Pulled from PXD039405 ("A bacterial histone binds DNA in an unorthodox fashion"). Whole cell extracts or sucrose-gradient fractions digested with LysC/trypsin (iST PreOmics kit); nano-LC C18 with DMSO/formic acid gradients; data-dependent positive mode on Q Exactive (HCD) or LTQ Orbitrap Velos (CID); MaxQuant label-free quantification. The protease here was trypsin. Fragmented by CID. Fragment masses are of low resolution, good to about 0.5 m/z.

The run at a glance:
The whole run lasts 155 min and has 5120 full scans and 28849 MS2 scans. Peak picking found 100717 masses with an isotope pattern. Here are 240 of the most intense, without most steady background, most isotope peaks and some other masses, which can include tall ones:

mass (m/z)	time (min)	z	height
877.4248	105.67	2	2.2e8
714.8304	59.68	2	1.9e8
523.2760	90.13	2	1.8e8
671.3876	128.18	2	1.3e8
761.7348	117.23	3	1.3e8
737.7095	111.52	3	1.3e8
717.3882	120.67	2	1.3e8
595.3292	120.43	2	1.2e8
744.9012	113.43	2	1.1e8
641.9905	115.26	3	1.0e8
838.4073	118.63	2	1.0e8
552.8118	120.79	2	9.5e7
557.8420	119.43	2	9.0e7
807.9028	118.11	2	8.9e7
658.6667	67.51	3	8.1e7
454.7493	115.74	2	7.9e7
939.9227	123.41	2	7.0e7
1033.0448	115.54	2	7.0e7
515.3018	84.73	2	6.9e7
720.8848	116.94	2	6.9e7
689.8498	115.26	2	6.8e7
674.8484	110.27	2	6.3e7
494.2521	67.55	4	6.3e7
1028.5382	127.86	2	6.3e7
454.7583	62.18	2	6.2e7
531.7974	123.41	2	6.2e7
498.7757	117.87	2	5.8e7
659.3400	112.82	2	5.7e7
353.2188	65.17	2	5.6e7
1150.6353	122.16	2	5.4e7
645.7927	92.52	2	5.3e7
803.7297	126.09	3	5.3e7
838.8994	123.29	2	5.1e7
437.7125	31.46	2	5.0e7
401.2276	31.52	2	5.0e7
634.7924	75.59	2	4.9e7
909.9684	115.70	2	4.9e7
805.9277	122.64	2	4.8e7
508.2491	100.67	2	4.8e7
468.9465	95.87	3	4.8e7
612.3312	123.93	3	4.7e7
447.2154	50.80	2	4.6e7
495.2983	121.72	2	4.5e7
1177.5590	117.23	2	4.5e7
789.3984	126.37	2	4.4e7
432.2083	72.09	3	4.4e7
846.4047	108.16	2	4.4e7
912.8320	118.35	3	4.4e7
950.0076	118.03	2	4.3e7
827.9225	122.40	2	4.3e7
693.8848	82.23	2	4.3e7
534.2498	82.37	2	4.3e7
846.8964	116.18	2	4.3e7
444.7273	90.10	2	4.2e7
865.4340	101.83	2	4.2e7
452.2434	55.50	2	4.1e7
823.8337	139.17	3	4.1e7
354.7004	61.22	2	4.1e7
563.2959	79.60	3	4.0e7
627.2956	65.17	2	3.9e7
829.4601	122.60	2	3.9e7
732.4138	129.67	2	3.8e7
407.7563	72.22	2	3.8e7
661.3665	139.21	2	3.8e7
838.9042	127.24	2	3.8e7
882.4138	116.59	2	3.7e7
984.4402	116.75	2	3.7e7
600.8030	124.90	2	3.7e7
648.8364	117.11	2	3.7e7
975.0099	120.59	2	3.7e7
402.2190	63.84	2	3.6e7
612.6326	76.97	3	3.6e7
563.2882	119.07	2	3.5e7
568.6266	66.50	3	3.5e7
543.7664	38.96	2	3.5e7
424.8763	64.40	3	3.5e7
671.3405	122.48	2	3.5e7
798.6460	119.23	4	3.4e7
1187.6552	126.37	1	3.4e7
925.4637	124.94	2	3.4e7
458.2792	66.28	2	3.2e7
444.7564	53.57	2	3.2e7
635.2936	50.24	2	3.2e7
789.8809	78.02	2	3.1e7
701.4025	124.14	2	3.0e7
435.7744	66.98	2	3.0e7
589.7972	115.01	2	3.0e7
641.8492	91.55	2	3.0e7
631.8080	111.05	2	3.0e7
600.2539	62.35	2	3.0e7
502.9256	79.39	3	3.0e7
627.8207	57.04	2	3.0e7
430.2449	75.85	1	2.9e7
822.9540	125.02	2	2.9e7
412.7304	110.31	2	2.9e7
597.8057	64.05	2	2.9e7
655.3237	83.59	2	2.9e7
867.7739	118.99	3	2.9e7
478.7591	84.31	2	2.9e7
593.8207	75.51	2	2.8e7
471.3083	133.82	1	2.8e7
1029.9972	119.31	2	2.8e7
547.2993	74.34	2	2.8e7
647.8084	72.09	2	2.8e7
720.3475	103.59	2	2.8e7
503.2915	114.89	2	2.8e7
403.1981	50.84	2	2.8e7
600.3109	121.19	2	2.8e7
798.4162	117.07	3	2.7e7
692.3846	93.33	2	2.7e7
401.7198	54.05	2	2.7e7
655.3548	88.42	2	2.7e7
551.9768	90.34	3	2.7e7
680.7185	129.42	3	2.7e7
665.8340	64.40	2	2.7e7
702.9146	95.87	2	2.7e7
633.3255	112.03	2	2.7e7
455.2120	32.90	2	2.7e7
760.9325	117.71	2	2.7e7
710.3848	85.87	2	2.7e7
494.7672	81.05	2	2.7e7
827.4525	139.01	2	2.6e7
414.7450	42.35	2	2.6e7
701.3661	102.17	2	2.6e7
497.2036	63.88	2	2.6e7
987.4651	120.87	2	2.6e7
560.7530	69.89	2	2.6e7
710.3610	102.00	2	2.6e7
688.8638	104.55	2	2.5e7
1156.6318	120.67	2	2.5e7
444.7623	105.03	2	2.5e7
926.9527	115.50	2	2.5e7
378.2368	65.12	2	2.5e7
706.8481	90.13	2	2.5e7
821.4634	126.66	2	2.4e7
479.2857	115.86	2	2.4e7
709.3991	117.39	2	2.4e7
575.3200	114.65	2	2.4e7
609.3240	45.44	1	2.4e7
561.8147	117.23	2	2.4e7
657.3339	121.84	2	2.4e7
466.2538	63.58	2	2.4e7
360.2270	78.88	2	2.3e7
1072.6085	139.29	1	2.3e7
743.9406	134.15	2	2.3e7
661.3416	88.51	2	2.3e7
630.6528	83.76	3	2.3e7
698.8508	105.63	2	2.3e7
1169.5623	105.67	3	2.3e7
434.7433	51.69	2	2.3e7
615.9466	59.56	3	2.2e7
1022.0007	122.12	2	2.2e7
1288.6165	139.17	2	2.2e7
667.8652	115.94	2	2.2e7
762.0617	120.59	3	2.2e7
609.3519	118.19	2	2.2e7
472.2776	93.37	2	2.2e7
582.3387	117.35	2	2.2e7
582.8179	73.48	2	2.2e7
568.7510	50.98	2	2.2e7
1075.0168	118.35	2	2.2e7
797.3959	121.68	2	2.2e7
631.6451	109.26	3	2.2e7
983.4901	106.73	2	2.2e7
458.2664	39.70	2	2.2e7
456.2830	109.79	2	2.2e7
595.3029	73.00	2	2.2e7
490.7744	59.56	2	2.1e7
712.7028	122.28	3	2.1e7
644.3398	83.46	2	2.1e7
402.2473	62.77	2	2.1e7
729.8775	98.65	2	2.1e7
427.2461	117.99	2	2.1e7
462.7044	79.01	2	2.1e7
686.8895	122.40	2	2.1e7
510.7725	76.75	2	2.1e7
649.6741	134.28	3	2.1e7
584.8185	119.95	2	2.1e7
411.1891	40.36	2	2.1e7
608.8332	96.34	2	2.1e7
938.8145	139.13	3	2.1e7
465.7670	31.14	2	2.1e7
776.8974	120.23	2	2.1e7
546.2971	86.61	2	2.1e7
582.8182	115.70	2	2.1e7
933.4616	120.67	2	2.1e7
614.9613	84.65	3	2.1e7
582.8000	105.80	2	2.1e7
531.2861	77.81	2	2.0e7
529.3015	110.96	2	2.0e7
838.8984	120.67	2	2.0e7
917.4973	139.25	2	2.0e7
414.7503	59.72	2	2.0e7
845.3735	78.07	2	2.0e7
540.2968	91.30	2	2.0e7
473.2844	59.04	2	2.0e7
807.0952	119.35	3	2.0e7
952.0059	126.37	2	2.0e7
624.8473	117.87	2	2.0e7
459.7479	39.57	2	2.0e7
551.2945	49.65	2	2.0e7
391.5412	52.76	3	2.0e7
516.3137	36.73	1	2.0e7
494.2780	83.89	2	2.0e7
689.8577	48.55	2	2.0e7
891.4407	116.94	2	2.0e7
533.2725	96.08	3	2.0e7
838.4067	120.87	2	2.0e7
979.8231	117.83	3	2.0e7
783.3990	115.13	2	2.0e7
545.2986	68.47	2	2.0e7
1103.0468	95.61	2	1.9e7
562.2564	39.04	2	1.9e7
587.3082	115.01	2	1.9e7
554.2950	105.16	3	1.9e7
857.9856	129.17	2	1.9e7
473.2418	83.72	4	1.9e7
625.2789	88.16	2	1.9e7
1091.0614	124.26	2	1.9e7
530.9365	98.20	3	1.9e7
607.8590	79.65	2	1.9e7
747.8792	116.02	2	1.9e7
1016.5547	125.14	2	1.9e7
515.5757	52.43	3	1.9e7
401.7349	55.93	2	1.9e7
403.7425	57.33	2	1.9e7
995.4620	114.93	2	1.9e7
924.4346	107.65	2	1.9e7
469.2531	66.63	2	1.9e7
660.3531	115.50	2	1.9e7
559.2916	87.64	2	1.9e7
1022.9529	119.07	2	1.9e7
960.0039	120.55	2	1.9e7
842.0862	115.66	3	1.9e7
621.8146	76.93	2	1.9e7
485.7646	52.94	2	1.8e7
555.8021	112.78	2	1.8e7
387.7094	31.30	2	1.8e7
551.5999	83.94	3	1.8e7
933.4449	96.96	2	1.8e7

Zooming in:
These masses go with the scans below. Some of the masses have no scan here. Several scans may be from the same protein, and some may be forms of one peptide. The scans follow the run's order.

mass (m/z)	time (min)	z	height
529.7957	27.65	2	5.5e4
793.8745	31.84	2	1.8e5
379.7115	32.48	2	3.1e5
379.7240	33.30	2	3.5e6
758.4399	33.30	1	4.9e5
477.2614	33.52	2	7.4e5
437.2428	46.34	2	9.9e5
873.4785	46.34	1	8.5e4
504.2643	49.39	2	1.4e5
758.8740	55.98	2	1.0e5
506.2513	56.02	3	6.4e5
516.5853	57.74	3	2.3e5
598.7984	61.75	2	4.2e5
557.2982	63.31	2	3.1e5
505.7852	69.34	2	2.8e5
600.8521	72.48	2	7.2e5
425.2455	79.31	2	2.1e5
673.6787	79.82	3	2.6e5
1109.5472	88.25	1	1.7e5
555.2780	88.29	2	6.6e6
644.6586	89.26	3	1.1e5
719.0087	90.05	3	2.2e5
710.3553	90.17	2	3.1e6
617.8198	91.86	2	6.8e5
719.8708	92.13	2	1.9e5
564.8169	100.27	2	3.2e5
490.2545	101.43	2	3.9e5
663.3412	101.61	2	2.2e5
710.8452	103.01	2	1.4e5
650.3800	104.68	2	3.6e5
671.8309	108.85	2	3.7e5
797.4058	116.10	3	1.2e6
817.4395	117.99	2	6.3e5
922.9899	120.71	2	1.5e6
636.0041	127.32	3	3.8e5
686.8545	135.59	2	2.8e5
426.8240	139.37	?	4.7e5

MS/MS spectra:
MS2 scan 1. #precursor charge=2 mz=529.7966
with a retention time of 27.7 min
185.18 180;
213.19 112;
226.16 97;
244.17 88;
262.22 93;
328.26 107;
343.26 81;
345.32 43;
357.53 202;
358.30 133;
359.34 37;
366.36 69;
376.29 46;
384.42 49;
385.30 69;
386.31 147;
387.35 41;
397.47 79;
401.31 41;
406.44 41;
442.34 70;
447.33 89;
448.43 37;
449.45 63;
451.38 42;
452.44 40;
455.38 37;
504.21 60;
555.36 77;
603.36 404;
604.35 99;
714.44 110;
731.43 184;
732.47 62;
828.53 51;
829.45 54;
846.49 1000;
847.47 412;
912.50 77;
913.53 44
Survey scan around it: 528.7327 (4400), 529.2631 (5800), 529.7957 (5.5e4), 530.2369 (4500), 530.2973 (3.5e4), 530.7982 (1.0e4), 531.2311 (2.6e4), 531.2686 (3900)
Peptide: VIDQVGK(cam)DK [0.75]
From: Transcription termination/antitermination protein NusA (nusA, Q6MMS7), if the peptide is right
Matched peaks:
| m/z | ion |
|---|---|
| 846.49 | y7 |
| 847.47 | y7 13C |
| 603.36 | y5 |
| 731.43 | y6 |
| 185.18 | a2 |
| 213.19 | b2 |
| 714.44 | y6-17 |
| 328.26 | b3 |
| 604.35 | y5 13C |
| 262.22 | y2 |
| 447.33 | y3 |
| 244.17 | y2-18 |
| 912.50 | b8 |
| 555.36 | b5 |
| 366.36 | y6^2 |
| 732.47 | y6 13C |
| 504.21 | y4 |
| 829.45 | y7-17 |
| 828.53 | y7-18 |
| 913.53 | b8 13C |
| 448.43 | y3 13C |

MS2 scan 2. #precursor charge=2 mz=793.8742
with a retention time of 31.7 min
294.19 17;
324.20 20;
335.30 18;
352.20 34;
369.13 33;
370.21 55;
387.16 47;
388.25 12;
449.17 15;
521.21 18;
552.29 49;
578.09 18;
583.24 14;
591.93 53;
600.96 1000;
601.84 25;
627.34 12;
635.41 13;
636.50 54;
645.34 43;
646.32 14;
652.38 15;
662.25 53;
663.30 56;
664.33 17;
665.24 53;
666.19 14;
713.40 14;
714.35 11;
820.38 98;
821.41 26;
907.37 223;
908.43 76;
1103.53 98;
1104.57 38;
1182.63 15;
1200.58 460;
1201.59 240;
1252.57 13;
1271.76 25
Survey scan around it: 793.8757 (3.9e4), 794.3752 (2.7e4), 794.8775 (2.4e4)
Peptide: GSGNAPPVSGNQGETSK [0.90]
From: FecR protein domain-containing protein (Bd3031, Q6MIW4)
Matched peaks:
| m/z | ion |
|---|---|
| 600.96 | y12^2 |
| 1200.58 | y12 |
| 1201.59 | y12 13C |
| 907.37 | y9 |
| 1103.53 | y11 |
| 820.38 | y8 |
| 908.43 | y9 13C |
| 663.30 | b8-17 |
| 370.21 | b5-17 |
| 636.50 | y13^2 |
| 591.93 | y12-18^2 |
| 662.25 | b8-18 |
| 552.29 | y11^2 |
| 387.16 | b5 |
| 1104.57 | y11 13C |
| 369.13 | b5-18 |
| 821.41 | y8 13C |
| 1271.76 | y13 |
| 521.21 | y5 |
| 664.33 | b8-17 13C |
| 1252.57 | b14 |
| 388.25 | b5 13C |

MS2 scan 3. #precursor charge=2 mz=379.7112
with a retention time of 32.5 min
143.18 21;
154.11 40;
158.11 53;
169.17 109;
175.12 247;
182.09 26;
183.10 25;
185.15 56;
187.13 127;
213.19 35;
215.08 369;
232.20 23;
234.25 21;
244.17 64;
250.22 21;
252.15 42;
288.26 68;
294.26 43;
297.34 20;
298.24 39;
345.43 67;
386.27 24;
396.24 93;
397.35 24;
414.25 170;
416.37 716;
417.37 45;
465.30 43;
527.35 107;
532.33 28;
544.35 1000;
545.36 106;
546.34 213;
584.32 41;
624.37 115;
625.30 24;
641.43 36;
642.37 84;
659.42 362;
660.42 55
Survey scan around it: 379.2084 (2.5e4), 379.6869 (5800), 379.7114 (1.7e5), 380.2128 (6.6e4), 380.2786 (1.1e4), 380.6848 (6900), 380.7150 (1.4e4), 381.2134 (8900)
Peptide: VDQAGLR [0.99]
From: FecR protein domain-containing protein (Bd3031, Q6MIW4)
Matched peaks:
| m/z | ion |
|---|---|
| 544.35 | y5 |
| 416.37 | y4 |
| 215.08 | b2 |
| 659.42 | y6 |
| 175.12 | y1 |
| 414.25 | b4 |
| 187.13 | a2 |
| 527.35 | y5-17 |
| 545.36 | y5 13C |
| 396.24 | b4-18 |
| 642.37 | y6-17 |
| 288.26 | y2 |
| 660.42 | y6 13C |
| 158.11 | y1-17 |
| 417.37 | y4 13C |
| 584.32 | b6 |
| 641.43 | y6-18 |
| 386.27 | a4 |

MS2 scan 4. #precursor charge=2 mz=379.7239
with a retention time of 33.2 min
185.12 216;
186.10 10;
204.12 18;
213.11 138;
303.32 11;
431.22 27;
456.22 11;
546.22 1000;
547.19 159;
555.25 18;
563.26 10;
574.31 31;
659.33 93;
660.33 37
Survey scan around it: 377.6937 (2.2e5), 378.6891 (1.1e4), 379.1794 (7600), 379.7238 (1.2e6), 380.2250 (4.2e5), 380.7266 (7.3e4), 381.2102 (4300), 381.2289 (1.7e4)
Peptide: VIDQVGK [0.99]
From: Transcription termination/antitermination protein NusA (nusA, Q6MMS7)
Matched peaks:
| m/z | ion |
|---|---|
| 546.22 | y5 |
| 185.12 | a2 |
| 547.19 | y5 13C |
| 213.11 | b2 |
| 659.33 | y6 |
| 660.33 | y6 13C |
| 431.22 | y4 |
| 204.12 | y2 |
| 555.25 | b5 |
| 456.22 | b4 |

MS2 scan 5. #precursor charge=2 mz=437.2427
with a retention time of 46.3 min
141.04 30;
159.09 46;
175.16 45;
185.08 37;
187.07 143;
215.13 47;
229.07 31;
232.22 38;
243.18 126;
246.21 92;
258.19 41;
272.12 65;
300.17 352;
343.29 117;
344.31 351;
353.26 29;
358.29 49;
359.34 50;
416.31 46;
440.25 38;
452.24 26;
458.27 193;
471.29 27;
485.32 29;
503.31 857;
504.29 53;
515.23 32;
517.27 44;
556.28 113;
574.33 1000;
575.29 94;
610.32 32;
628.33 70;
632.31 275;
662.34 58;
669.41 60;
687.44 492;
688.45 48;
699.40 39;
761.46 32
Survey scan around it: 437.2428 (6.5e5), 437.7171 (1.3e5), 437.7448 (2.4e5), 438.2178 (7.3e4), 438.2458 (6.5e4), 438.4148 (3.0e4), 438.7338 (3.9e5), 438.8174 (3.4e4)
Peptide: GEIASGIAR [0.99]
From: Transcription termination/antitermination protein NusA (nusA, Q6MMS7)
Matched peaks:
| m/z | ion |
|---|---|
| 574.33 | y6 |
| 503.31 | y5 |
| 687.44 | y7 |
| 300.17 | b3 |
| 344.31 | y7^2 |
| 458.27 | b5 |
| 187.07 | b2 |
| 243.18 | y5-18^2 |
| 343.29 | a4 |
| 556.28 | y6-18 |
| 575.29 | y6 13C |
| 246.21 | y2 |
| 628.33 | b7 |
| 272.12 | a3 |
| 669.41 | y7-18 |
| 504.29 | y5 13C |
| 359.34 | y3 |
| 688.45 | y7 13C |
| 159.09 | a2 |
| 416.31 | y4 |
| 175.16 | y1 |
| 699.40 | b8 |
| 440.25 | b5-18 |
| 515.23 | b6 |
| 610.32 | b7-18 |
| 229.07 | y2-17 |
| 353.26 | b4-18 |
| 485.32 | y5-18 |

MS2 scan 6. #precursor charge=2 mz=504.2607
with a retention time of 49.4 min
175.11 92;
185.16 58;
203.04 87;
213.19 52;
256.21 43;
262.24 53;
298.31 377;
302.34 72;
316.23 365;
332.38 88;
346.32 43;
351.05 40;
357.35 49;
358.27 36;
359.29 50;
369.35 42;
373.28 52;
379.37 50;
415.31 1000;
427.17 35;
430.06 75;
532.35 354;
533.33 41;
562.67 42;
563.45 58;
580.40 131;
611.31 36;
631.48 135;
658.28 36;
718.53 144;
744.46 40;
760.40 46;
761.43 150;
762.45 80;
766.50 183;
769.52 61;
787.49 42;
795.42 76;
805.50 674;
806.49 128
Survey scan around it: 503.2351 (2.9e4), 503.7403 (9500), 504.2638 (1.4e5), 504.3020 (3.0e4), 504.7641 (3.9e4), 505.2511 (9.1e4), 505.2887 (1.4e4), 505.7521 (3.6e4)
Peptide: AMSSVSLGQK [0.80]
From: Putative UDP-N-acetylglucosamine-2-epimerase NeuC (neuC, Q6MMF3), if the peptide is right
Matched peaks:
| m/z | ion |
|---|---|
| 805.50 | y8 |
| 316.23 | y6^2 |
| 532.35 | y5 |
| 718.53 | y7 |
| 631.48 | y6 |
| 806.49 | y8 13C |
| 175.11 | a2 |
| 332.38 | y3 |
| 203.04 | b2 |
| 563.45 | b6 |
| 185.16 | b2-18 |
| 262.24 | a3 |
| 359.29 | b4-18 |
| 787.49 | y8-18 |
| 533.33 | y5 13C |

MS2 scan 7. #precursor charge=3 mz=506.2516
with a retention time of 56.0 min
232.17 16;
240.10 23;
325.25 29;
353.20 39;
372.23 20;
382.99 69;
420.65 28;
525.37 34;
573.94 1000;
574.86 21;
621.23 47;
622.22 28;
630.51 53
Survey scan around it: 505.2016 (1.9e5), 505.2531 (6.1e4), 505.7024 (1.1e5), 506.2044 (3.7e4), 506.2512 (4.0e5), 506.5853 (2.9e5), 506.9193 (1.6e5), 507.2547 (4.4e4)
Peptide: EQIPGEQYKPGDR [0.90]
From: Transcription termination/antitermination protein NusA (nusA, Q6MMS7)
Matched peaks:
| m/z | ion |
|---|---|
| 573.94 | y10^2 |
| 630.51 | y11^2 |
| 353.20 | b3-18 |
| 420.65 | y11^3 |

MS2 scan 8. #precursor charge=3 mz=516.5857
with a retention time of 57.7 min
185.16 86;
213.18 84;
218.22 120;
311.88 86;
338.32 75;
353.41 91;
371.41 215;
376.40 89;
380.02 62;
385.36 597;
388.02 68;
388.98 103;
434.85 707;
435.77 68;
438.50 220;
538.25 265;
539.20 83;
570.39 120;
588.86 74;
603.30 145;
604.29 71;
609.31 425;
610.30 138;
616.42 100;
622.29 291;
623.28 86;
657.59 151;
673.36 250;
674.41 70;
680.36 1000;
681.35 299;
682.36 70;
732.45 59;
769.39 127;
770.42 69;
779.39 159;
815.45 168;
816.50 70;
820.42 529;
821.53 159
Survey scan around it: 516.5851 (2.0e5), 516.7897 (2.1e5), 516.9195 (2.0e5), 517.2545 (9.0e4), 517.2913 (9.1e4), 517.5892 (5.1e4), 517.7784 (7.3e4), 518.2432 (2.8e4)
Peptide: M(ox)SHLHFVAAEAYR [0.99]
From: Putative UDP-N-acetylglucosamine-2-epimerase NeuC (neuC, Q6MMF3)
Matched peaks:
| m/z | ion |
|---|---|
| 680.36 | y6 |
| 434.85 | b7^2 |
| 385.36 | b6^2 |
| 609.31 | y5 |
| 681.35 | y6 13C |
| 622.29 | b5 |
| 538.25 | y4 |
| 779.39 | y7 |
| 657.59 | y11^2 |
| 610.30 | y5 13C |
| 769.39 | b6 |
| 570.39 | b10^2 |
| 376.40 | b6-18^2 |
| 311.88 | b5^2 |
| 623.28 | b5 13C |
| 539.20 | y4 13C |
| 338.32 | y2 |
| 588.86 | y10^2 |
| 770.42 | b6 13C |

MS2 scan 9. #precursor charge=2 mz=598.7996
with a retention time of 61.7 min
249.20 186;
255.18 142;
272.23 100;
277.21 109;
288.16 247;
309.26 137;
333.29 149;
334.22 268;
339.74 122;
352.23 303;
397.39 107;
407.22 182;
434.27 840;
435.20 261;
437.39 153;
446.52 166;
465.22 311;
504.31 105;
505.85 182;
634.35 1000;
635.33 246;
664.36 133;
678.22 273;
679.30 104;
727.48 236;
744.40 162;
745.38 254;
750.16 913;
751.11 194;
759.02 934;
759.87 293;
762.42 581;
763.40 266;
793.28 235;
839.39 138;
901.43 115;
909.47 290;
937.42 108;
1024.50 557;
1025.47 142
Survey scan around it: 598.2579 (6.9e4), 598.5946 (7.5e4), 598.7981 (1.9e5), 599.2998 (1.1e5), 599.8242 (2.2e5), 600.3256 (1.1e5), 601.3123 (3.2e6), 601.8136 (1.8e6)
Peptide: TADFQTVTASR [0.99]
From: FecR protein domain-containing protein (Bd3031, Q6MIW4)
Matched peaks:
| m/z | ion |
|---|---|
| 634.35 | y6 |
| 434.27 | y4 |
| 762.42 | y7 |
| 1024.50 | y9 |
| 909.47 | y8 |
| 435.20 | b4 |
| 745.38 | b7-18 or y7-17 |
| 288.16 | b3 |
| 635.33 | y6 13C |
| 407.22 | a4 |
| 744.40 | y7-18 |
| 333.29 | y3 |
| 1025.47 | y9 13C |
| 664.36 | b6 |

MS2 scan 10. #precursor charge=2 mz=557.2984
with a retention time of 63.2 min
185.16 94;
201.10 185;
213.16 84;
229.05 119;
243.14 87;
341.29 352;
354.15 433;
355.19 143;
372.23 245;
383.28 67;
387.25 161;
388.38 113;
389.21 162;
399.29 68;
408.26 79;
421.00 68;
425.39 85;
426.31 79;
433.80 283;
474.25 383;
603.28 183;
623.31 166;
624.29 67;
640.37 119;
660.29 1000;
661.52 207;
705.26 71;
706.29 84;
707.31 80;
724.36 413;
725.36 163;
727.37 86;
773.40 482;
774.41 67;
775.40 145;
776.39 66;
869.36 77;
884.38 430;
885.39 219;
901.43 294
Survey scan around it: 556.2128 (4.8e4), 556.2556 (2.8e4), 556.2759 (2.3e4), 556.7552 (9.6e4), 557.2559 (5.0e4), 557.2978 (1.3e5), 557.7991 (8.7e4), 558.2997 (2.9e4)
Peptide: VIQLGESPDR [0.99]
From: Putative UDP-N-acetylglucosamine-2-epimerase NeuC (neuC, Q6MMF3)
Matched peaks:
| m/z | ion |
|---|---|
| 660.29 | y6 |
| 773.40 | y7 |
| 884.38 | y8-17 |
| 474.25 | y4 |
| 341.29 | b3 |
| 901.43 | y8 |
| 885.39 | y8-17 13C |
| 603.28 | y5 |
| 623.31 | b6-17 |
| 387.25 | y3 |
| 640.37 | b6 |
| 185.16 | a2 |
| 727.37 | b7 |
| 213.16 | b2 |
| 624.29 | b6-17 13C |
| 774.41 | y7 13C |

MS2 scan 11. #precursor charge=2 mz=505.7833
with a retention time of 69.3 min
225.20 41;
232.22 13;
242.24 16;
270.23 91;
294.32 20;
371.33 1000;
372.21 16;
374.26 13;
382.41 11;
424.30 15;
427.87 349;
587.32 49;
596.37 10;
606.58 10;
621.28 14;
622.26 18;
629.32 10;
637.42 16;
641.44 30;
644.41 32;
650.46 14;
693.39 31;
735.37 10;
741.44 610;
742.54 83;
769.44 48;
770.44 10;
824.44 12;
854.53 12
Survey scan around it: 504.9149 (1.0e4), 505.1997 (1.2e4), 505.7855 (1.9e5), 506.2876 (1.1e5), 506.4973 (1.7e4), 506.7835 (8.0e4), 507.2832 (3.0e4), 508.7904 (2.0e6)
Peptide: GVLPGPSVER [0.90]
From: FecR protein domain-containing protein (Bd3031, Q6MIW4)
Matched peaks:
| m/z | ion |
|---|---|
| 371.33 | y7^2 |
| 741.44 | y7 |
| 427.87 | y8^2 |
| 270.23 | b3 |
| 742.54 | y7 13C |
| 587.32 | y5 |
| 644.41 | y6 |
| 424.30 | b5 |

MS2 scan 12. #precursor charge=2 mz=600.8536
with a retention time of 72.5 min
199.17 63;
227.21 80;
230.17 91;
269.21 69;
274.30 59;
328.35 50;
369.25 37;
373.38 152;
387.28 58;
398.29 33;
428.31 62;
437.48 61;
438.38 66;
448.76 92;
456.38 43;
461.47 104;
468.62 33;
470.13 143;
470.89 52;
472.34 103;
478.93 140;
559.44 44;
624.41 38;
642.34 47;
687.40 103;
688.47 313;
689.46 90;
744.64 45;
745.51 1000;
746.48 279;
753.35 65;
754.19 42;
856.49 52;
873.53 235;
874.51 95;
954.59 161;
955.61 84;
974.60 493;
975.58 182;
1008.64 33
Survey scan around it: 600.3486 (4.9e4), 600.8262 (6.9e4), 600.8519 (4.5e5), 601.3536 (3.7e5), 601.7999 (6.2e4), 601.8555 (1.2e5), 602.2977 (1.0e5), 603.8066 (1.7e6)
Peptide: ILTQGESVVVR [0.99]
From: FecR protein domain-containing protein (Bd3031, Q6MIW4)
Matched peaks:
| m/z | ion |
|---|---|
| 745.51 | y7 |
| 974.60 | y9 |
| 688.47 | y6 |
| 746.48 | y7 13C |
| 873.53 | y8 |
| 975.58 | y9 13C |
| 373.38 | y3 or y7^2 |
| 478.93 | y9-18^2 |
| 472.34 | y4 |
| 874.51 | y8 13C |
| 689.46 | y6 13C |
| 227.21 | b2 |
| 438.38 | b4-18 |
| 199.17 | a2 |
| 428.31 | a4 |
| 437.48 | y8^2 |
| 274.30 | y2 |
| 856.49 | y8-17 |
| 328.35 | b3 |
| 642.34 | b6 |
| 559.44 | y5 |
| 456.38 | b4 |
| 624.41 | b6-18 |
| 1008.64 | b10-18 |

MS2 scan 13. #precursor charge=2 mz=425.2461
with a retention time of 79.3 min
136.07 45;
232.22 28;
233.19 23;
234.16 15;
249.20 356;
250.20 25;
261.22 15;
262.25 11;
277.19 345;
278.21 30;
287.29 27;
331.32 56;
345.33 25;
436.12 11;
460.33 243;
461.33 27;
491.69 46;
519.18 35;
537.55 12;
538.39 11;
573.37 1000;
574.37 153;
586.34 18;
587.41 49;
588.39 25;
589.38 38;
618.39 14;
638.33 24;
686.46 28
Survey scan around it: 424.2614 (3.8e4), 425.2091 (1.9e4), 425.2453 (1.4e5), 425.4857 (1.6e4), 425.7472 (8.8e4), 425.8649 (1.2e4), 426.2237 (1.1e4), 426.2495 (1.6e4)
Peptide: YLIEVGR [0.99]
From: FecR protein domain-containing protein (Bd3031, Q6MIW4)
Matched peaks:
| m/z | ion |
|---|---|
| 573.37 | y5 |
| 249.20 | a2 |
| 277.19 | b2 |
| 460.33 | y4 |
| 574.37 | y5 13C |
| 331.32 | y3 |
| 519.18 | b4 |
| 232.22 | y2 |
| 686.46 | y6 |
| 287.29 | y5^2 |
| 461.33 | y4 13C |
| 618.39 | b5 |

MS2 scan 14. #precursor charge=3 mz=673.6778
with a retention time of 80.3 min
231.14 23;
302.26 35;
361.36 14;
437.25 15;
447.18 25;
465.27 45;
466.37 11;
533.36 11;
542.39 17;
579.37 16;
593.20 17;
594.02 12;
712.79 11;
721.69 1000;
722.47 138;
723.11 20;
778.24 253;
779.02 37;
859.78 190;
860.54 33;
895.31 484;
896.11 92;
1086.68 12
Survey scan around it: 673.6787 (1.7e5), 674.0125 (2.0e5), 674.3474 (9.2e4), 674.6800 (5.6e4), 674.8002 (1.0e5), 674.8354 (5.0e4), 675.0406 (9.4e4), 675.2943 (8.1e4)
Peptide: TEAYIPPREQIPGEQYK [0.90]
From: Transcription termination/antitermination protein NusA (nusA, Q6MMS7)
Matched peaks:
| m/z | ion |
|---|---|
| 721.69 | y12^2 |
| 895.31 | y15^2 |
| 778.24 | y13^2 |
| 859.78 | y14^2 |
| 465.27 | b4 |
| 302.26 | b3 |
| 447.18 | b4-18 |
| 231.14 | b2 |
| 466.37 | b4 13C |

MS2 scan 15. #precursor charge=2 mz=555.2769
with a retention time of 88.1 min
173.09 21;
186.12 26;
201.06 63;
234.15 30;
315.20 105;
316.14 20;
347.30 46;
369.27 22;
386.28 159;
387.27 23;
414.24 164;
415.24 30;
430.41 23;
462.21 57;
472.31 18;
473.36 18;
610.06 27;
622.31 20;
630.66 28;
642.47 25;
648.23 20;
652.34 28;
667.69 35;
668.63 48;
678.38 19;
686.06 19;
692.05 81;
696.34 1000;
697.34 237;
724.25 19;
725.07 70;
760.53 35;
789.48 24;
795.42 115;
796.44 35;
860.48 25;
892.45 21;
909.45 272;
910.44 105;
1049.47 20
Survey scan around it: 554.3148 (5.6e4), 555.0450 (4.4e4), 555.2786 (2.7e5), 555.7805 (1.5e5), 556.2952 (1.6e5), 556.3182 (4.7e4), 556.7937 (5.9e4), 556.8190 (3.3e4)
Peptide: AENVFSDLSK [0.99]
From: Transcription termination/antitermination protein NusA (nusA, Q6MMS7)
Matched peaks:
| m/z | ion |
|---|---|
| 696.34 | y6 |
| 909.45 | y8 |
| 697.34 | y6 13C |
| 414.24 | b4 |
| 386.28 | a4 |
| 795.42 | y7 |
| 910.44 | y8 13C |
| 315.20 | b3 |
| 201.06 | b2 |
| 462.21 | y4 |
| 347.30 | y3 |
| 796.44 | y7 13C |
| 234.15 | y2 |
| 415.24 | b4 13C |
| 173.09 | a2 |
| 892.45 | y8-17 |
| 648.23 | b6 |
| 678.38 | y6-18 |

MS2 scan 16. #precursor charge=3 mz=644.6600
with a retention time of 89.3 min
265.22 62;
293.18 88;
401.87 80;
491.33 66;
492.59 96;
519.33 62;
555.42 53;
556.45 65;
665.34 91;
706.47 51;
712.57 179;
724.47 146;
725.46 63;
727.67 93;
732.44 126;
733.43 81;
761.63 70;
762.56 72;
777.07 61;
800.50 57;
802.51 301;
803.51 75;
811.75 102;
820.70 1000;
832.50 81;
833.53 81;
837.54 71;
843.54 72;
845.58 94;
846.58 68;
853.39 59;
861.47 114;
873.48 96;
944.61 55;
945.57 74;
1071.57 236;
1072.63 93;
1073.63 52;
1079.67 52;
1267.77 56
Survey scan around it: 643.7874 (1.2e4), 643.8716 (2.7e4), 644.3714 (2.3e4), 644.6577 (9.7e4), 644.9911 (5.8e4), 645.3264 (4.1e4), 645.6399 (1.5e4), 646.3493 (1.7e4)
Peptide: YESEGVPVPTAPSVAK(cm)DK [0.65]; alternatively YESEGVPVPTAPSVAKDK(cm) [0.05]
Localization is not certain.
From: Transcription termination/antitermination protein NusA (nusA, Q6MMS7), if the peptide is right
Matched peaks (best match):
| m/z | ion |
|---|---|
| 820.70 | y16^2 |
| 802.51 | y7 |
| 1071.57 | y10 |
| 712.57 | y14^2 |
| 861.47 | b8 |
| 873.48 | y8 |
| 1072.63 | y10 13C |
| 665.34 | b6 |
| 293.18 | b2 |
| 833.53 | a8 |
| 401.87 | y7^2 |
| 803.51 | y7 13C |
| 843.54 | b8-18 |
| 762.56 | b7 |
| 491.33 | b4-18 |
| 265.22 | a2 |
| 519.33 | y4 |
| 777.07 | y15^2 |
| 1267.77 | y12 |

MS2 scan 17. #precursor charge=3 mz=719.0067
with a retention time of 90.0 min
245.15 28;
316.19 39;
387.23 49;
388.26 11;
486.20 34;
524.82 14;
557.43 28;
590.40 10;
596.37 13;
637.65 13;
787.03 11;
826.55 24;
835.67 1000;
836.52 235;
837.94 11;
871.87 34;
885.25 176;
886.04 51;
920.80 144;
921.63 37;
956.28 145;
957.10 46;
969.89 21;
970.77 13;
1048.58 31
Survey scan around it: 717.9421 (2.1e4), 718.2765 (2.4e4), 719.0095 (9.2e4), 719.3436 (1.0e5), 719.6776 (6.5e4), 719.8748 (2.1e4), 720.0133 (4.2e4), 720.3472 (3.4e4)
Peptide: EDALGLSM(ox)ASGNLVM(ox)DGVTDK [0.30]
From: a variant or close relative of FecR protein domain-containing protein (Bd3031, Q6MIW4), if the peptide is right
Matched peaks:
| m/z | ion |
|---|---|
| 835.67 | y16^2 |
| 956.28 | y19^2 |
| 920.80 | y18^2 |
| 316.19 | b3 |
| 486.20 | b5 |
| 1048.58 | b11 |
| 245.15 | b2 |
| 826.55 | y16-18^2 |

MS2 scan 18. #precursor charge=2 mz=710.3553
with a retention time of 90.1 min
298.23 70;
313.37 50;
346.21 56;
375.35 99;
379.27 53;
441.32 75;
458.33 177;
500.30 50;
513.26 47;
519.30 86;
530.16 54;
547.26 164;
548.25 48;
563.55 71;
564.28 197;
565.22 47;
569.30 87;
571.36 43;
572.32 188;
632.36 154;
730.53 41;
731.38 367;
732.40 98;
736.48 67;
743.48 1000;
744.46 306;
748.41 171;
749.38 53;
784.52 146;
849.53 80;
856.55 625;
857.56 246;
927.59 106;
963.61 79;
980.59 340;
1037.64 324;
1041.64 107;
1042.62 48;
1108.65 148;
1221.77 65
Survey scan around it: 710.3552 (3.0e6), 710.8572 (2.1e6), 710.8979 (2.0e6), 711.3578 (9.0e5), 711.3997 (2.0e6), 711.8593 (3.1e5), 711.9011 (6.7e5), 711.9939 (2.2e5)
Peptide: FAC(cam)NALAPAEISR [0.99]
From: Transcription termination/antitermination protein NusA (nusA, Q6MMS7)
Matched peaks:
| m/z | ion |
|---|---|
| 743.48 | y7 |
| 856.55 | y8 |
| 731.38 | b7-17 |
| 744.46 | y7 13C |
| 857.56 | y8 13C |
| 564.28 | b5 |
| 748.41 | b7 |
| 547.26 | b5-17 |
| 1041.64 | y10 |
| 927.59 | y9 |
| 375.35 | y3 |
| 732.40 | b7-17 13C |
| 379.27 | b3 |
| 749.38 | b7 13C |
| 548.25 | b5-17 13C |
| 1042.62 | y10 13C |
| 565.22 | b5 13C |
| 730.53 | b7-18 |

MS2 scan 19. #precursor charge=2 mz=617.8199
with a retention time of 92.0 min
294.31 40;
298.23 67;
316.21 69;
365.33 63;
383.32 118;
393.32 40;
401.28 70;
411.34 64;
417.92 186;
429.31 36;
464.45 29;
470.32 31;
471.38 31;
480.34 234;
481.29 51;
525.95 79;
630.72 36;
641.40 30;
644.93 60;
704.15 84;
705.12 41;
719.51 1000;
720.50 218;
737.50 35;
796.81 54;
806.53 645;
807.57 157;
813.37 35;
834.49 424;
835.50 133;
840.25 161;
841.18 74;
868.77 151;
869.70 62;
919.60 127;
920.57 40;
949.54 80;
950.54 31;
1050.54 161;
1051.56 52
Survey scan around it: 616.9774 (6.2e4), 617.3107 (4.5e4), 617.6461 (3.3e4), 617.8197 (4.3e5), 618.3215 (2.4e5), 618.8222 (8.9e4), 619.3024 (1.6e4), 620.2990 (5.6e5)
Peptide: EGEISPASAVFK [0.90]
From: FecR protein domain-containing protein (Bd3031, Q6MIW4)
Matched peaks:
| m/z | ion |
|---|---|
| 719.51 | y7 |
| 806.53 | y8 |
| 720.50 | y7 13C |
| 807.57 | y8 13C |
| 919.60 | y9 |
| 401.28 | a4 |
| 316.21 | b3 |
| 298.23 | b3-18 |
| 411.34 | b4-18 |
| 294.31 | y2 |
| 393.32 | y3 |
| 920.57 | y9 13C |
| 429.31 | b4 |
| 464.45 | y4 |

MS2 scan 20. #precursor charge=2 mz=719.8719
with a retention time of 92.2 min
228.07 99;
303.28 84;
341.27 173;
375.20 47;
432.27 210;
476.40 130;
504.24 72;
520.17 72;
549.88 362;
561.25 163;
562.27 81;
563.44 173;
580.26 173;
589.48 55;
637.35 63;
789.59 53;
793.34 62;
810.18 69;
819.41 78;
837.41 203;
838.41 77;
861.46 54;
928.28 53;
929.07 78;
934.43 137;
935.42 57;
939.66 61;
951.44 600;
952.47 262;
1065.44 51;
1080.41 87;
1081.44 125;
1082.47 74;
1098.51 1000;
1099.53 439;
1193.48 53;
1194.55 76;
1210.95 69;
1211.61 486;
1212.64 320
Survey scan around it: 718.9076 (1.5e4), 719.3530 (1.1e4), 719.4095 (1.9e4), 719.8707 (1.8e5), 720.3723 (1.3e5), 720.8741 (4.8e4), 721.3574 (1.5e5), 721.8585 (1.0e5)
Peptide: NIIFNEFEERK [0.99]
From: Transcription termination/antitermination protein NusA (nusA, Q6MMS7)
Matched peaks:
| m/z | ion |
|---|---|
| 1098.51 | y8 |
| 951.44 | y7 |
| 1211.61 | y9 |
| 1099.53 | y8 13C |
| 549.88 | y8^2 |
| 1212.64 | y9 13C |
| 952.47 | y7 13C |
| 432.27 | y3 |
| 837.41 | y6 |
| 341.27 | b3 |
| 561.25 | y4 |
| 934.43 | y7-17 |
| 476.40 | y7^2 |
| 1081.44 | y8-17 |
| 228.07 | b2 |
| 303.28 | y2 |
| 562.27 | y4 13C |
| 819.41 | y6-18 |
| 838.41 | y6 13C |
| 1194.55 | y9-17 |
| 1082.47 | y8-17 13C |
| 935.42 | y7-17 13C |
| 861.46 | b7-17 |
| 1193.48 | y9-18 |

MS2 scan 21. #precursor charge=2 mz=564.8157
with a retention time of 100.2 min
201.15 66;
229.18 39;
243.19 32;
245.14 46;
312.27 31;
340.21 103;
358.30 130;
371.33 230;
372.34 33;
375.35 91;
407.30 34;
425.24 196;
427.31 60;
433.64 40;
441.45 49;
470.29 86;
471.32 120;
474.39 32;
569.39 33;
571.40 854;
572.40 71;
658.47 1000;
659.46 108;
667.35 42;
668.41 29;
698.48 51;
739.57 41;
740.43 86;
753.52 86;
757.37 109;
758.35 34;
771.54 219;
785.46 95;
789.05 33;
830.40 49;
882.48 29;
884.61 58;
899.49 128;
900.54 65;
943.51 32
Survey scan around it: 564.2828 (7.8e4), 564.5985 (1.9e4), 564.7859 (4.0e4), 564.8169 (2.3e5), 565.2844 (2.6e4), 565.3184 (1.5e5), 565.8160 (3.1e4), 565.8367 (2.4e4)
Peptide: EDLLSPVTVR [0.99]
From: FecR protein domain-containing protein (Bd3031, Q6MIW4)
Matched peaks:
| m/z | ion |
|---|---|
| 658.47 | y6 |
| 571.40 | y5 |
| 771.54 | y7 |
| 358.30 | b3 or y3-17 |
| 471.32 | b4 |
| 659.46 | y6 13C |
| 340.21 | b3-18 |
| 375.35 | y3 |
| 753.52 | y7-18 |
| 572.40 | y5 13C |
| 884.61 | y8 |
| 245.14 | b2 |
| 474.39 | y4 |

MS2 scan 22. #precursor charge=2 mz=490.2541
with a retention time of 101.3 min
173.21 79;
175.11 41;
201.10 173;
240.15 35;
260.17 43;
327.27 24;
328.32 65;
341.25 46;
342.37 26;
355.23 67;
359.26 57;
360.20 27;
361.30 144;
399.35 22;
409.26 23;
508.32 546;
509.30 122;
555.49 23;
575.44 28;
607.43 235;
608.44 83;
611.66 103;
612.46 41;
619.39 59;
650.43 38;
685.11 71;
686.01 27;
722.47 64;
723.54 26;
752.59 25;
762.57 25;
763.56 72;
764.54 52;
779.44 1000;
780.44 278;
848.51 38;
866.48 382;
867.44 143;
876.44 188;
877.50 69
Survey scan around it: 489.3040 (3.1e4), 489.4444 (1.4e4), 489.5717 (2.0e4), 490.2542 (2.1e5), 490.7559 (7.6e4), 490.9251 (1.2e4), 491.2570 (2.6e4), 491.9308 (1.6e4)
Peptide: LSGDVFWR [0.99]
From: FecR protein domain-containing protein (Bd3031, Q6MIW4)
Matched peaks:
| m/z | ion |
|---|---|
| 779.44 | y6 |
| 508.32 | y3 |
| 866.48 | y7 |
| 780.44 | y6 13C |
| 607.43 | y4 |
| 201.10 | b2 |
| 361.30 | y2 |
| 867.44 | y7 13C |
| 509.30 | y3 13C |
| 608.44 | y4 13C |
| 173.21 | a2 |
| 355.23 | b4-18 |
| 722.47 | y5 |
| 619.39 | b6 |
| 175.11 | y1 |
| 848.51 | y7-18 |
| 240.15 | b3-18 |
| 723.54 | y5 13C |

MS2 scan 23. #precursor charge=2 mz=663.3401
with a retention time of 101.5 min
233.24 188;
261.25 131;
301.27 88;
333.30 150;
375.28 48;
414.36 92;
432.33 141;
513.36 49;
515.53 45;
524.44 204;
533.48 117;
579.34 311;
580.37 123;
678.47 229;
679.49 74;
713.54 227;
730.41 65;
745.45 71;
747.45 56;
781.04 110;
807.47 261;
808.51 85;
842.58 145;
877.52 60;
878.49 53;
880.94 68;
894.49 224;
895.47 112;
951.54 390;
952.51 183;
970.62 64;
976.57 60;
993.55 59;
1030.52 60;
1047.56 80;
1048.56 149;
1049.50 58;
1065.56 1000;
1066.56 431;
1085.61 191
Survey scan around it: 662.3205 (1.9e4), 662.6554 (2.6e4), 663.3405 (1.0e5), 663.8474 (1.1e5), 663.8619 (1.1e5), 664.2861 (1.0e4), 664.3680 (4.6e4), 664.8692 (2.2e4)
Peptide: LFNGSEVFVGEK [0.99]
From: FecR protein domain-containing protein (Bd3031, Q6MIW4)
Matched peaks:
| m/z | ion |
|---|---|
| 1065.56 | y10 |
| 1066.56 | y10 13C |
| 951.54 | y9 |
| 579.34 | y5 |
| 807.47 | y7 |
| 678.47 | y6 |
| 894.49 | y8 or b8 |
| 524.44 | y10-18^2 |
| 233.24 | a2 |
| 952.51 | y9 13C |
| 333.30 | y3 |
| 1048.56 | y10-17 |
| 432.33 | y4 or b4 |
| 261.25 | b2 |
| 580.37 | y5 13C |
| 533.48 | y10^2 |
| 414.36 | b4-18 or y4-18 |
| 808.51 | y7 13C |
| 1047.56 | y10-18 |
| 679.49 | y6 13C |
| 730.41 | b7-17 |
| 976.57 | b9-17 |
| 993.55 | b9 |
| 1049.50 | y10-17 13C |
| 747.45 | b7 |
| 375.28 | b3 |

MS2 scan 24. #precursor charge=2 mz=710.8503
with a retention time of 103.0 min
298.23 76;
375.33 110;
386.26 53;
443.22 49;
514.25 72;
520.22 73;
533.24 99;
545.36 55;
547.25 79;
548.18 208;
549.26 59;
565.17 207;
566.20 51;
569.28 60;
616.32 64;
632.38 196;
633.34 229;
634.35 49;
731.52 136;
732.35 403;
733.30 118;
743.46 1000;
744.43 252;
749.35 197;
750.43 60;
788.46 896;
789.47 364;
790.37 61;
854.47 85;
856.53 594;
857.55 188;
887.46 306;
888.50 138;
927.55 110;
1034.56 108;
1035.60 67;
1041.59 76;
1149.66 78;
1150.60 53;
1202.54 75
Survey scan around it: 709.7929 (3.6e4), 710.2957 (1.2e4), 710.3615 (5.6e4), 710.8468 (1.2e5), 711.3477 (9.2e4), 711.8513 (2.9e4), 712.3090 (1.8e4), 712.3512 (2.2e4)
Against scan 18, this peptide measures about 0.99 Da heavier. Shared peaks include scan 18's y3, y7, y8 and y9.
Peptide: FAC(cam)N(deam)ALAPAEISR [0.80]
From: Transcription termination/antitermination protein NusA (nusA, Q6MMS7), if the peptide is right
Matched peaks:
| m/z | ion |
|---|---|
| 743.46 | y7 |
| 856.53 | y8 |
| 732.35 | b7-17 |
| 744.43 | y7 13C |
| 548.18 | b5-17 |
| 565.17 | b5 |
| 749.35 | b7 |
| 857.55 | y8 13C |
| 733.30 | b7-17 13C |
| 375.33 | y3 |
| 927.55 | y9 |
| 547.25 | b5-18 |
| 1202.54 | y11 |
| 750.43 | b7 13C |
| 549.26 | b5-17 13C |
| 566.20 | b5 13C |

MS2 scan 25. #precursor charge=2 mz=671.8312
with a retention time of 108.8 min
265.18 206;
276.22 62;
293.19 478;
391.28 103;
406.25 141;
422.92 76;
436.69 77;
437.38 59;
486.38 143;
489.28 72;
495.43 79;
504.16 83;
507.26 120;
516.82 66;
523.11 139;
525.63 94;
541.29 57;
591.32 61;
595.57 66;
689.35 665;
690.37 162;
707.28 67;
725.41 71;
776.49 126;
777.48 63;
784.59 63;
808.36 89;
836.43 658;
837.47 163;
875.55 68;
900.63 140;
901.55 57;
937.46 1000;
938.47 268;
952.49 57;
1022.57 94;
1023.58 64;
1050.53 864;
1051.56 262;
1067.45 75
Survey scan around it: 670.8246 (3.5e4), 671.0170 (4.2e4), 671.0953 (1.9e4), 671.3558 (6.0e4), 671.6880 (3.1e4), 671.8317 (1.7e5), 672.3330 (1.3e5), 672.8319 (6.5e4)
Peptide: YEITFANIDEK [0.99]
From: FecR protein domain-containing protein (Bd3031, Q6MIW4)
Matched peaks:
| m/z | ion |
|---|---|
| 937.46 | y8 |
| 1050.53 | y9 |
| 689.35 | y6 |
| 836.43 | y7 |
| 293.19 | b2 |
| 938.47 | y8 13C |
| 1051.56 | y9 13C |
| 265.18 | a2 |
| 837.47 | y7 13C |
| 690.37 | y6 13C |
| 406.25 | b3 |
| 507.26 | b4 |
| 391.28 | y3 |
| 504.16 | y4 |
| 1067.45 | b9 |
| 489.28 | b4-18 |
| 725.41 | b6 |
| 707.28 | b6-18 |
| 516.82 | y9-18^2 |
| 276.22 | y2 |
| 952.49 | b8 |

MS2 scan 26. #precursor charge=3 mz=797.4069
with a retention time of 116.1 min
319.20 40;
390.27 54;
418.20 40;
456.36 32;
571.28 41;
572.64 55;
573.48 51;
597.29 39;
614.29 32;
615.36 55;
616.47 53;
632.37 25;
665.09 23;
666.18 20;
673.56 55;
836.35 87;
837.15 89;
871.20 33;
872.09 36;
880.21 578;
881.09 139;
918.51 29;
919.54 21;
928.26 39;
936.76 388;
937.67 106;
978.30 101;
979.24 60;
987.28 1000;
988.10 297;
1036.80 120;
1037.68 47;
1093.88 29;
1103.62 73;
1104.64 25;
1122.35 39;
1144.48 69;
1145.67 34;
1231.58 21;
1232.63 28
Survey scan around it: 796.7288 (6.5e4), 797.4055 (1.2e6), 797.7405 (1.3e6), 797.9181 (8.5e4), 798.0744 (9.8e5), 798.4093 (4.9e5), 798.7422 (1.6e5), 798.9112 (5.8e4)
Peptide: FGNVTLSVNLNSPEYAIDHATK [0.99]
From: FecR protein domain-containing protein (Bd3031, Q6MIW4)
Matched peaks:
| m/z | ion |
|---|---|
| 987.28 | y18^2 |
| 880.21 | y16^2 |
| 936.76 | y17^2 |
| 1036.80 | y19^2 or b19^2 |
| 978.30 | y18-18^2 or y18-17^2 |
| 836.35 | y15^2 |
| 1144.48 | y10 |
| 673.56 | y12^2 |
| 571.28 | y5 |
| 418.20 | b4 |
| 1145.67 | y10 13C |
| 614.29 | b6-18 |
| 456.36 | y4 |
| 918.51 | y8 |
| 632.37 | b6 |
| 919.54 | y8 13C |
| 1231.58 | y11 |

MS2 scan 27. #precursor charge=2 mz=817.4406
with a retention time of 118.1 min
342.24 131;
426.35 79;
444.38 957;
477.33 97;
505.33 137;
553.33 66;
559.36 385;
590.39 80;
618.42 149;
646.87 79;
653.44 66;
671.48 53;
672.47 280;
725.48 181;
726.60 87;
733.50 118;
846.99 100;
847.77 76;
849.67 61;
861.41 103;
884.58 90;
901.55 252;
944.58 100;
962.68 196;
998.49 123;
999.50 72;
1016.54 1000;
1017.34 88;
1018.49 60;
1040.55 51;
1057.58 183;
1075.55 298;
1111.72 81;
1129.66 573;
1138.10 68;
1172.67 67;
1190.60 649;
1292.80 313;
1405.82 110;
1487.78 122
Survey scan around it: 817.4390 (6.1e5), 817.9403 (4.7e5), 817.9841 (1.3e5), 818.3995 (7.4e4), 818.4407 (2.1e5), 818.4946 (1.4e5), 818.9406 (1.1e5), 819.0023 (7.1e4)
Peptide: VELYIDQTIDPSIK [0.99]
From: FecR protein domain-containing protein (Bd3031, Q6MIW4)
Matched peaks:
| m/z | ion |
|---|---|
| 1016.54 | y9 |
| 444.38 | y4 |
| 1190.60 | b10 |
| 1129.66 | y10 |
| 559.36 | y5 |
| 1292.80 | y11 |
| 1075.55 | b9 |
| 672.47 | y6 |
| 901.55 | y8 |
| 962.68 | b8 |
| 1057.58 | b9-18 |
| 618.42 | b5 |
| 505.33 | b4 |
| 342.24 | b3 |
| 998.49 | y9-18 |
| 1487.78 | b13 |
| 733.50 | b6 |
| 1405.82 | y12 |
| 861.41 | b7 |
| 944.58 | b8-18 |
| 477.33 | a4 |
| 884.58 | y8-17 |
| 1111.72 | y10-18 |
| 590.39 | a5 |
| 646.87 | y11^2 |
| 426.35 | y4-18 |
| 1172.67 | b10-18 |

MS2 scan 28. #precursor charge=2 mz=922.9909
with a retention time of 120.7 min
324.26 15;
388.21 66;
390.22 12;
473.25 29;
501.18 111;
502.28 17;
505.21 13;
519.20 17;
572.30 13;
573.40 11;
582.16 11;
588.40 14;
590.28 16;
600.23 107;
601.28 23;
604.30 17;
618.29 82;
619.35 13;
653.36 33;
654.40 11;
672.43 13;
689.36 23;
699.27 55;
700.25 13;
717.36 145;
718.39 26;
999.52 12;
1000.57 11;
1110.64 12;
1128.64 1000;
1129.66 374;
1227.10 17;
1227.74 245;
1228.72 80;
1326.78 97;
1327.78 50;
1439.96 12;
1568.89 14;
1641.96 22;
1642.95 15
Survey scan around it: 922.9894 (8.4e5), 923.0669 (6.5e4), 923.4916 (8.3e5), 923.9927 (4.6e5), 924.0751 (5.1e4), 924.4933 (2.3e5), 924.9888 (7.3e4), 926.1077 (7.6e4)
Peptide: EM(ox)EIVVPDSQLSLAIGK [0.99]
From: Transcription termination/antitermination protein NusA (nusA, Q6MMS7)
Matched peaks:
| m/z | ion |
|---|---|
| 1128.64 | y11 |
| 1129.66 | y11 13C |
| 1227.74 | y12 |
| 717.36 | b6 |
| 501.18 | b4-18 |
| 600.23 | b5-18 |
| 1326.78 | y13 |
| 618.29 | b5 |
| 1228.72 | y12 13C |
| 699.27 | b6-18 |
| 1327.78 | y13 13C |
| 718.39 | b6 13C |
| 689.36 | a6 |
| 1641.96 | b15 |
| 519.20 | b4 |
| 502.28 | b4-18 13C |
| 1642.95 | b15 13C |
| 588.40 | y6 |
| 700.25 | b6-18 13C |
| 619.35 | b5 13C |
| 1110.64 | y11-18 |

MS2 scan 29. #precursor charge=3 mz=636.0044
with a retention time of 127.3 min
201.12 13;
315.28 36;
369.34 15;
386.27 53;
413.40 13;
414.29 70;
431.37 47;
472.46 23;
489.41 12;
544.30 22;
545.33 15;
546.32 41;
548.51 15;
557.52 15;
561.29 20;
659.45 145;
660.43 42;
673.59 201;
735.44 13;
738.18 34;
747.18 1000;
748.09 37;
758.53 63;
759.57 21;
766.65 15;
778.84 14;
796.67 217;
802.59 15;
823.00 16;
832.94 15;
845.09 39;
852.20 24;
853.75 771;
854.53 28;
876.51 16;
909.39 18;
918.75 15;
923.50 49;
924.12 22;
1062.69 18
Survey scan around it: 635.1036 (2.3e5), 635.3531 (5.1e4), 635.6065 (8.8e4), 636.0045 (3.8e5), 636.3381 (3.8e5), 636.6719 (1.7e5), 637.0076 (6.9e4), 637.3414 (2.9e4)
Relative to scan 4, the neutral mass is about 1147.56 Da heavier. The peaks in common include scan 4's y4, y5 and y6.
Peptide: AENVFSDLSK(cam)VIDQVGK [0.85]
From: Transcription termination/antitermination protein NusA (nusA, Q6MMS7)
Matched peaks:
| m/z | ion |
|---|---|
| 747.18 | y13^2 |
| 853.75 | y15^2 |
| 796.67 | y14^2 |
| 673.59 | y12^2 |
| 659.45 | y6 |
| 758.53 | y7 |
| 386.27 | a4 |
| 431.37 | y4 |
| 660.43 | y6 13C |
| 546.32 | y5 |
| 315.28 | b3 |
| 852.20 | b15^2 |
| 472.46 | y8^2 |
| 544.30 | b5-17 |
| 759.57 | y7 13C |
| 876.51 | b8 |
| 201.12 | b2 |

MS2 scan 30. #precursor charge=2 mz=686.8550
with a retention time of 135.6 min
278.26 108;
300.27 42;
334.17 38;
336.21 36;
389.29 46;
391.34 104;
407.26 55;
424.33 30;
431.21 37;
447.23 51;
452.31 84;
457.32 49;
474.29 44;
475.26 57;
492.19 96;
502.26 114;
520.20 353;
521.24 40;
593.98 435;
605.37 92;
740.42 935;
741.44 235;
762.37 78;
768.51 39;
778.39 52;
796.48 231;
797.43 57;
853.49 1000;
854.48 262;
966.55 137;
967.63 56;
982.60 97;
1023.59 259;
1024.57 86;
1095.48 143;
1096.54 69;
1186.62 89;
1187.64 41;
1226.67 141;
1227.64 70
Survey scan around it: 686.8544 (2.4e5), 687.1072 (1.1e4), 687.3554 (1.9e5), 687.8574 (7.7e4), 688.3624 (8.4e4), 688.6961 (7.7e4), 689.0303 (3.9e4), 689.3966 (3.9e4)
Peptide: ADYGLLYWLMK [0.99]
From: Putative UDP-N-acetylglucosamine-2-epimerase NeuC (neuC, Q6MMF3)
Matched peaks:
| m/z | ion |
|---|---|
| 853.49 | y6 |
| 740.42 | y5 |
| 593.98 | y9^2 |
| 520.20 | b5 |
| 854.48 | y6 13C |
| 1023.59 | y8 |
| 741.44 | y5 13C |
| 796.48 | b7 |
| 1095.48 | b9 |
| 1226.67 | b10 |
| 966.55 | y7 |
| 502.26 | b5-18 |
| 278.26 | y2 |
| 391.34 | y3 |
| 982.60 | b8 |
| 492.19 | a5 |
| 605.37 | a6 |
| 1186.62 | y9 |
| 1024.57 | y8 13C |
| 1227.64 | b10 13C |
| 1096.54 | b9 13C |
| 797.43 | b7 13C |
| 967.63 | y7 13C |
| 407.26 | b4 |
| 778.39 | b7-18 |
| 389.29 | b4-18 |
| 1187.64 | y9 13C |
| 521.24 | b5 13C |
| 768.51 | a7 |

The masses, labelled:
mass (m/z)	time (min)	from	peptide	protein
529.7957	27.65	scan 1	VIDQVGK(cam)DK (uncertain)	nusA, if the peptide is right
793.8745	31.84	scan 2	GSGNAPPVSGNQGETSK	FecR protein domain-containing protein (Q6MIW4)
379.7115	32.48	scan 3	VDQAGLR	FecR protein domain-containing protein (Q6MIW4)
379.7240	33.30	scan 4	VIDQVGK	nusA
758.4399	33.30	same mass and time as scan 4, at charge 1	VIDQVGK	nusA
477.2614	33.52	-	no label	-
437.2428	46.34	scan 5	GEIASGIAR	nusA
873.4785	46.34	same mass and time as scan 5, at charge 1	GEIASGIAR	nusA
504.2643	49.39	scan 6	AMSSVSLGQK (uncertain)	neuC, if the peptide is right
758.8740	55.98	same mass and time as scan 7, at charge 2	EQIPGEQYKPGDR	nusA
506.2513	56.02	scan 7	EQIPGEQYKPGDR	nusA
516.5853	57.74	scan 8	M(ox)SHLHFVAAEAYR	neuC
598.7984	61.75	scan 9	TADFQTVTASR	FecR protein domain-containing protein (Q6MIW4)
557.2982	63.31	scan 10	VIQLGESPDR	neuC
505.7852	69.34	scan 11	GVLPGPSVER	FecR protein domain-containing protein (Q6MIW4)
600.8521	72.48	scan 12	ILTQGESVVVR	FecR protein domain-containing protein (Q6MIW4)
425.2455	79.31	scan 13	YLIEVGR	FecR protein domain-containing protein (Q6MIW4)
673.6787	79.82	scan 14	TEAYIPPREQIPGEQYK	nusA
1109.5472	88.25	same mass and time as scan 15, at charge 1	AENVFSDLSK	nusA
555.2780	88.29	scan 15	AENVFSDLSK	nusA
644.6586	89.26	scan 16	YESEGVPVPTAPSVAK(cm)DK (uncertain)	nusA, if the peptide is right
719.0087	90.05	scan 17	EDALGLSM(ox)ASGNLVM(ox)DGVTDK (only a guess)	a variant or close relative of FecR protein domain-containing protein (Q6MIW4), if the peptide is right
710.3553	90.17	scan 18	FAC(cam)NALAPAEISR	nusA
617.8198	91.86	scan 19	EGEISPASAVFK	FecR protein domain-containing protein (Q6MIW4)
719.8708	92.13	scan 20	NIIFNEFEERK	nusA
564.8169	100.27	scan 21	EDLLSPVTVR	FecR protein domain-containing protein (Q6MIW4)
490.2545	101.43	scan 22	LSGDVFWR	FecR protein domain-containing protein (Q6MIW4)
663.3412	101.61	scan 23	LFNGSEVFVGEK	FecR protein domain-containing protein (Q6MIW4)
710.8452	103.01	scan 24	FAC(cam)N(deam)ALAPAEISR (uncertain)	nusA, if the peptide is right
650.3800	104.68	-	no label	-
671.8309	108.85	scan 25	YEITFANIDEK	FecR protein domain-containing protein (Q6MIW4)
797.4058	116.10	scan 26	FGNVTLSVNLNSPEYAIDHATK	FecR protein domain-containing protein (Q6MIW4)
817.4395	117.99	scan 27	VELYIDQTIDPSIK	FecR protein domain-containing protein (Q6MIW4)
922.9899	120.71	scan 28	EM(ox)EIVVPDSQLSLAIGK	nusA
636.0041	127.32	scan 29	AENVFSDLSK(cam)VIDQVGK	nusA
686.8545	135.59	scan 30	ADYGLLYWLMK	neuC
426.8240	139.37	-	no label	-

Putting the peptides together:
- Scans 2, 3, 9, 11, 12, 13, 19, 21, 22, 23, 25, 26 and 27: 13 peptides of FecR protein domain-containing protein (Bd3031, Q6MIW4). These scans cover residues 70-81, 139-145, 182-192, 195-225, 286-293, 661-671, 725-734, 758-779, 792-803, 806-826 and 845-851 of its 1000 residues. Scan 17 may belong here too.
- Scans 4, 5, 7, 14, 15, 18, 20, 28 and 29: 9 peptides of Transcription termination/antitermination protein NusA (nusA, Q6MMS7). These scans cover residues 2-18, 130-149, 163-183, 288-300 and 309-325 of its 462 residues. Scans 1, 16 and 24 may belong here too.
- Scans 8, 10 and 30: 3 peptides of Putative UDP-N-acetylglucosamine-2-epimerase NeuC (neuC, Q6MMF3). These scans cover residues 13-23, 146-158 and 161-170 of its 390 residues. Scan 6 may belong here too.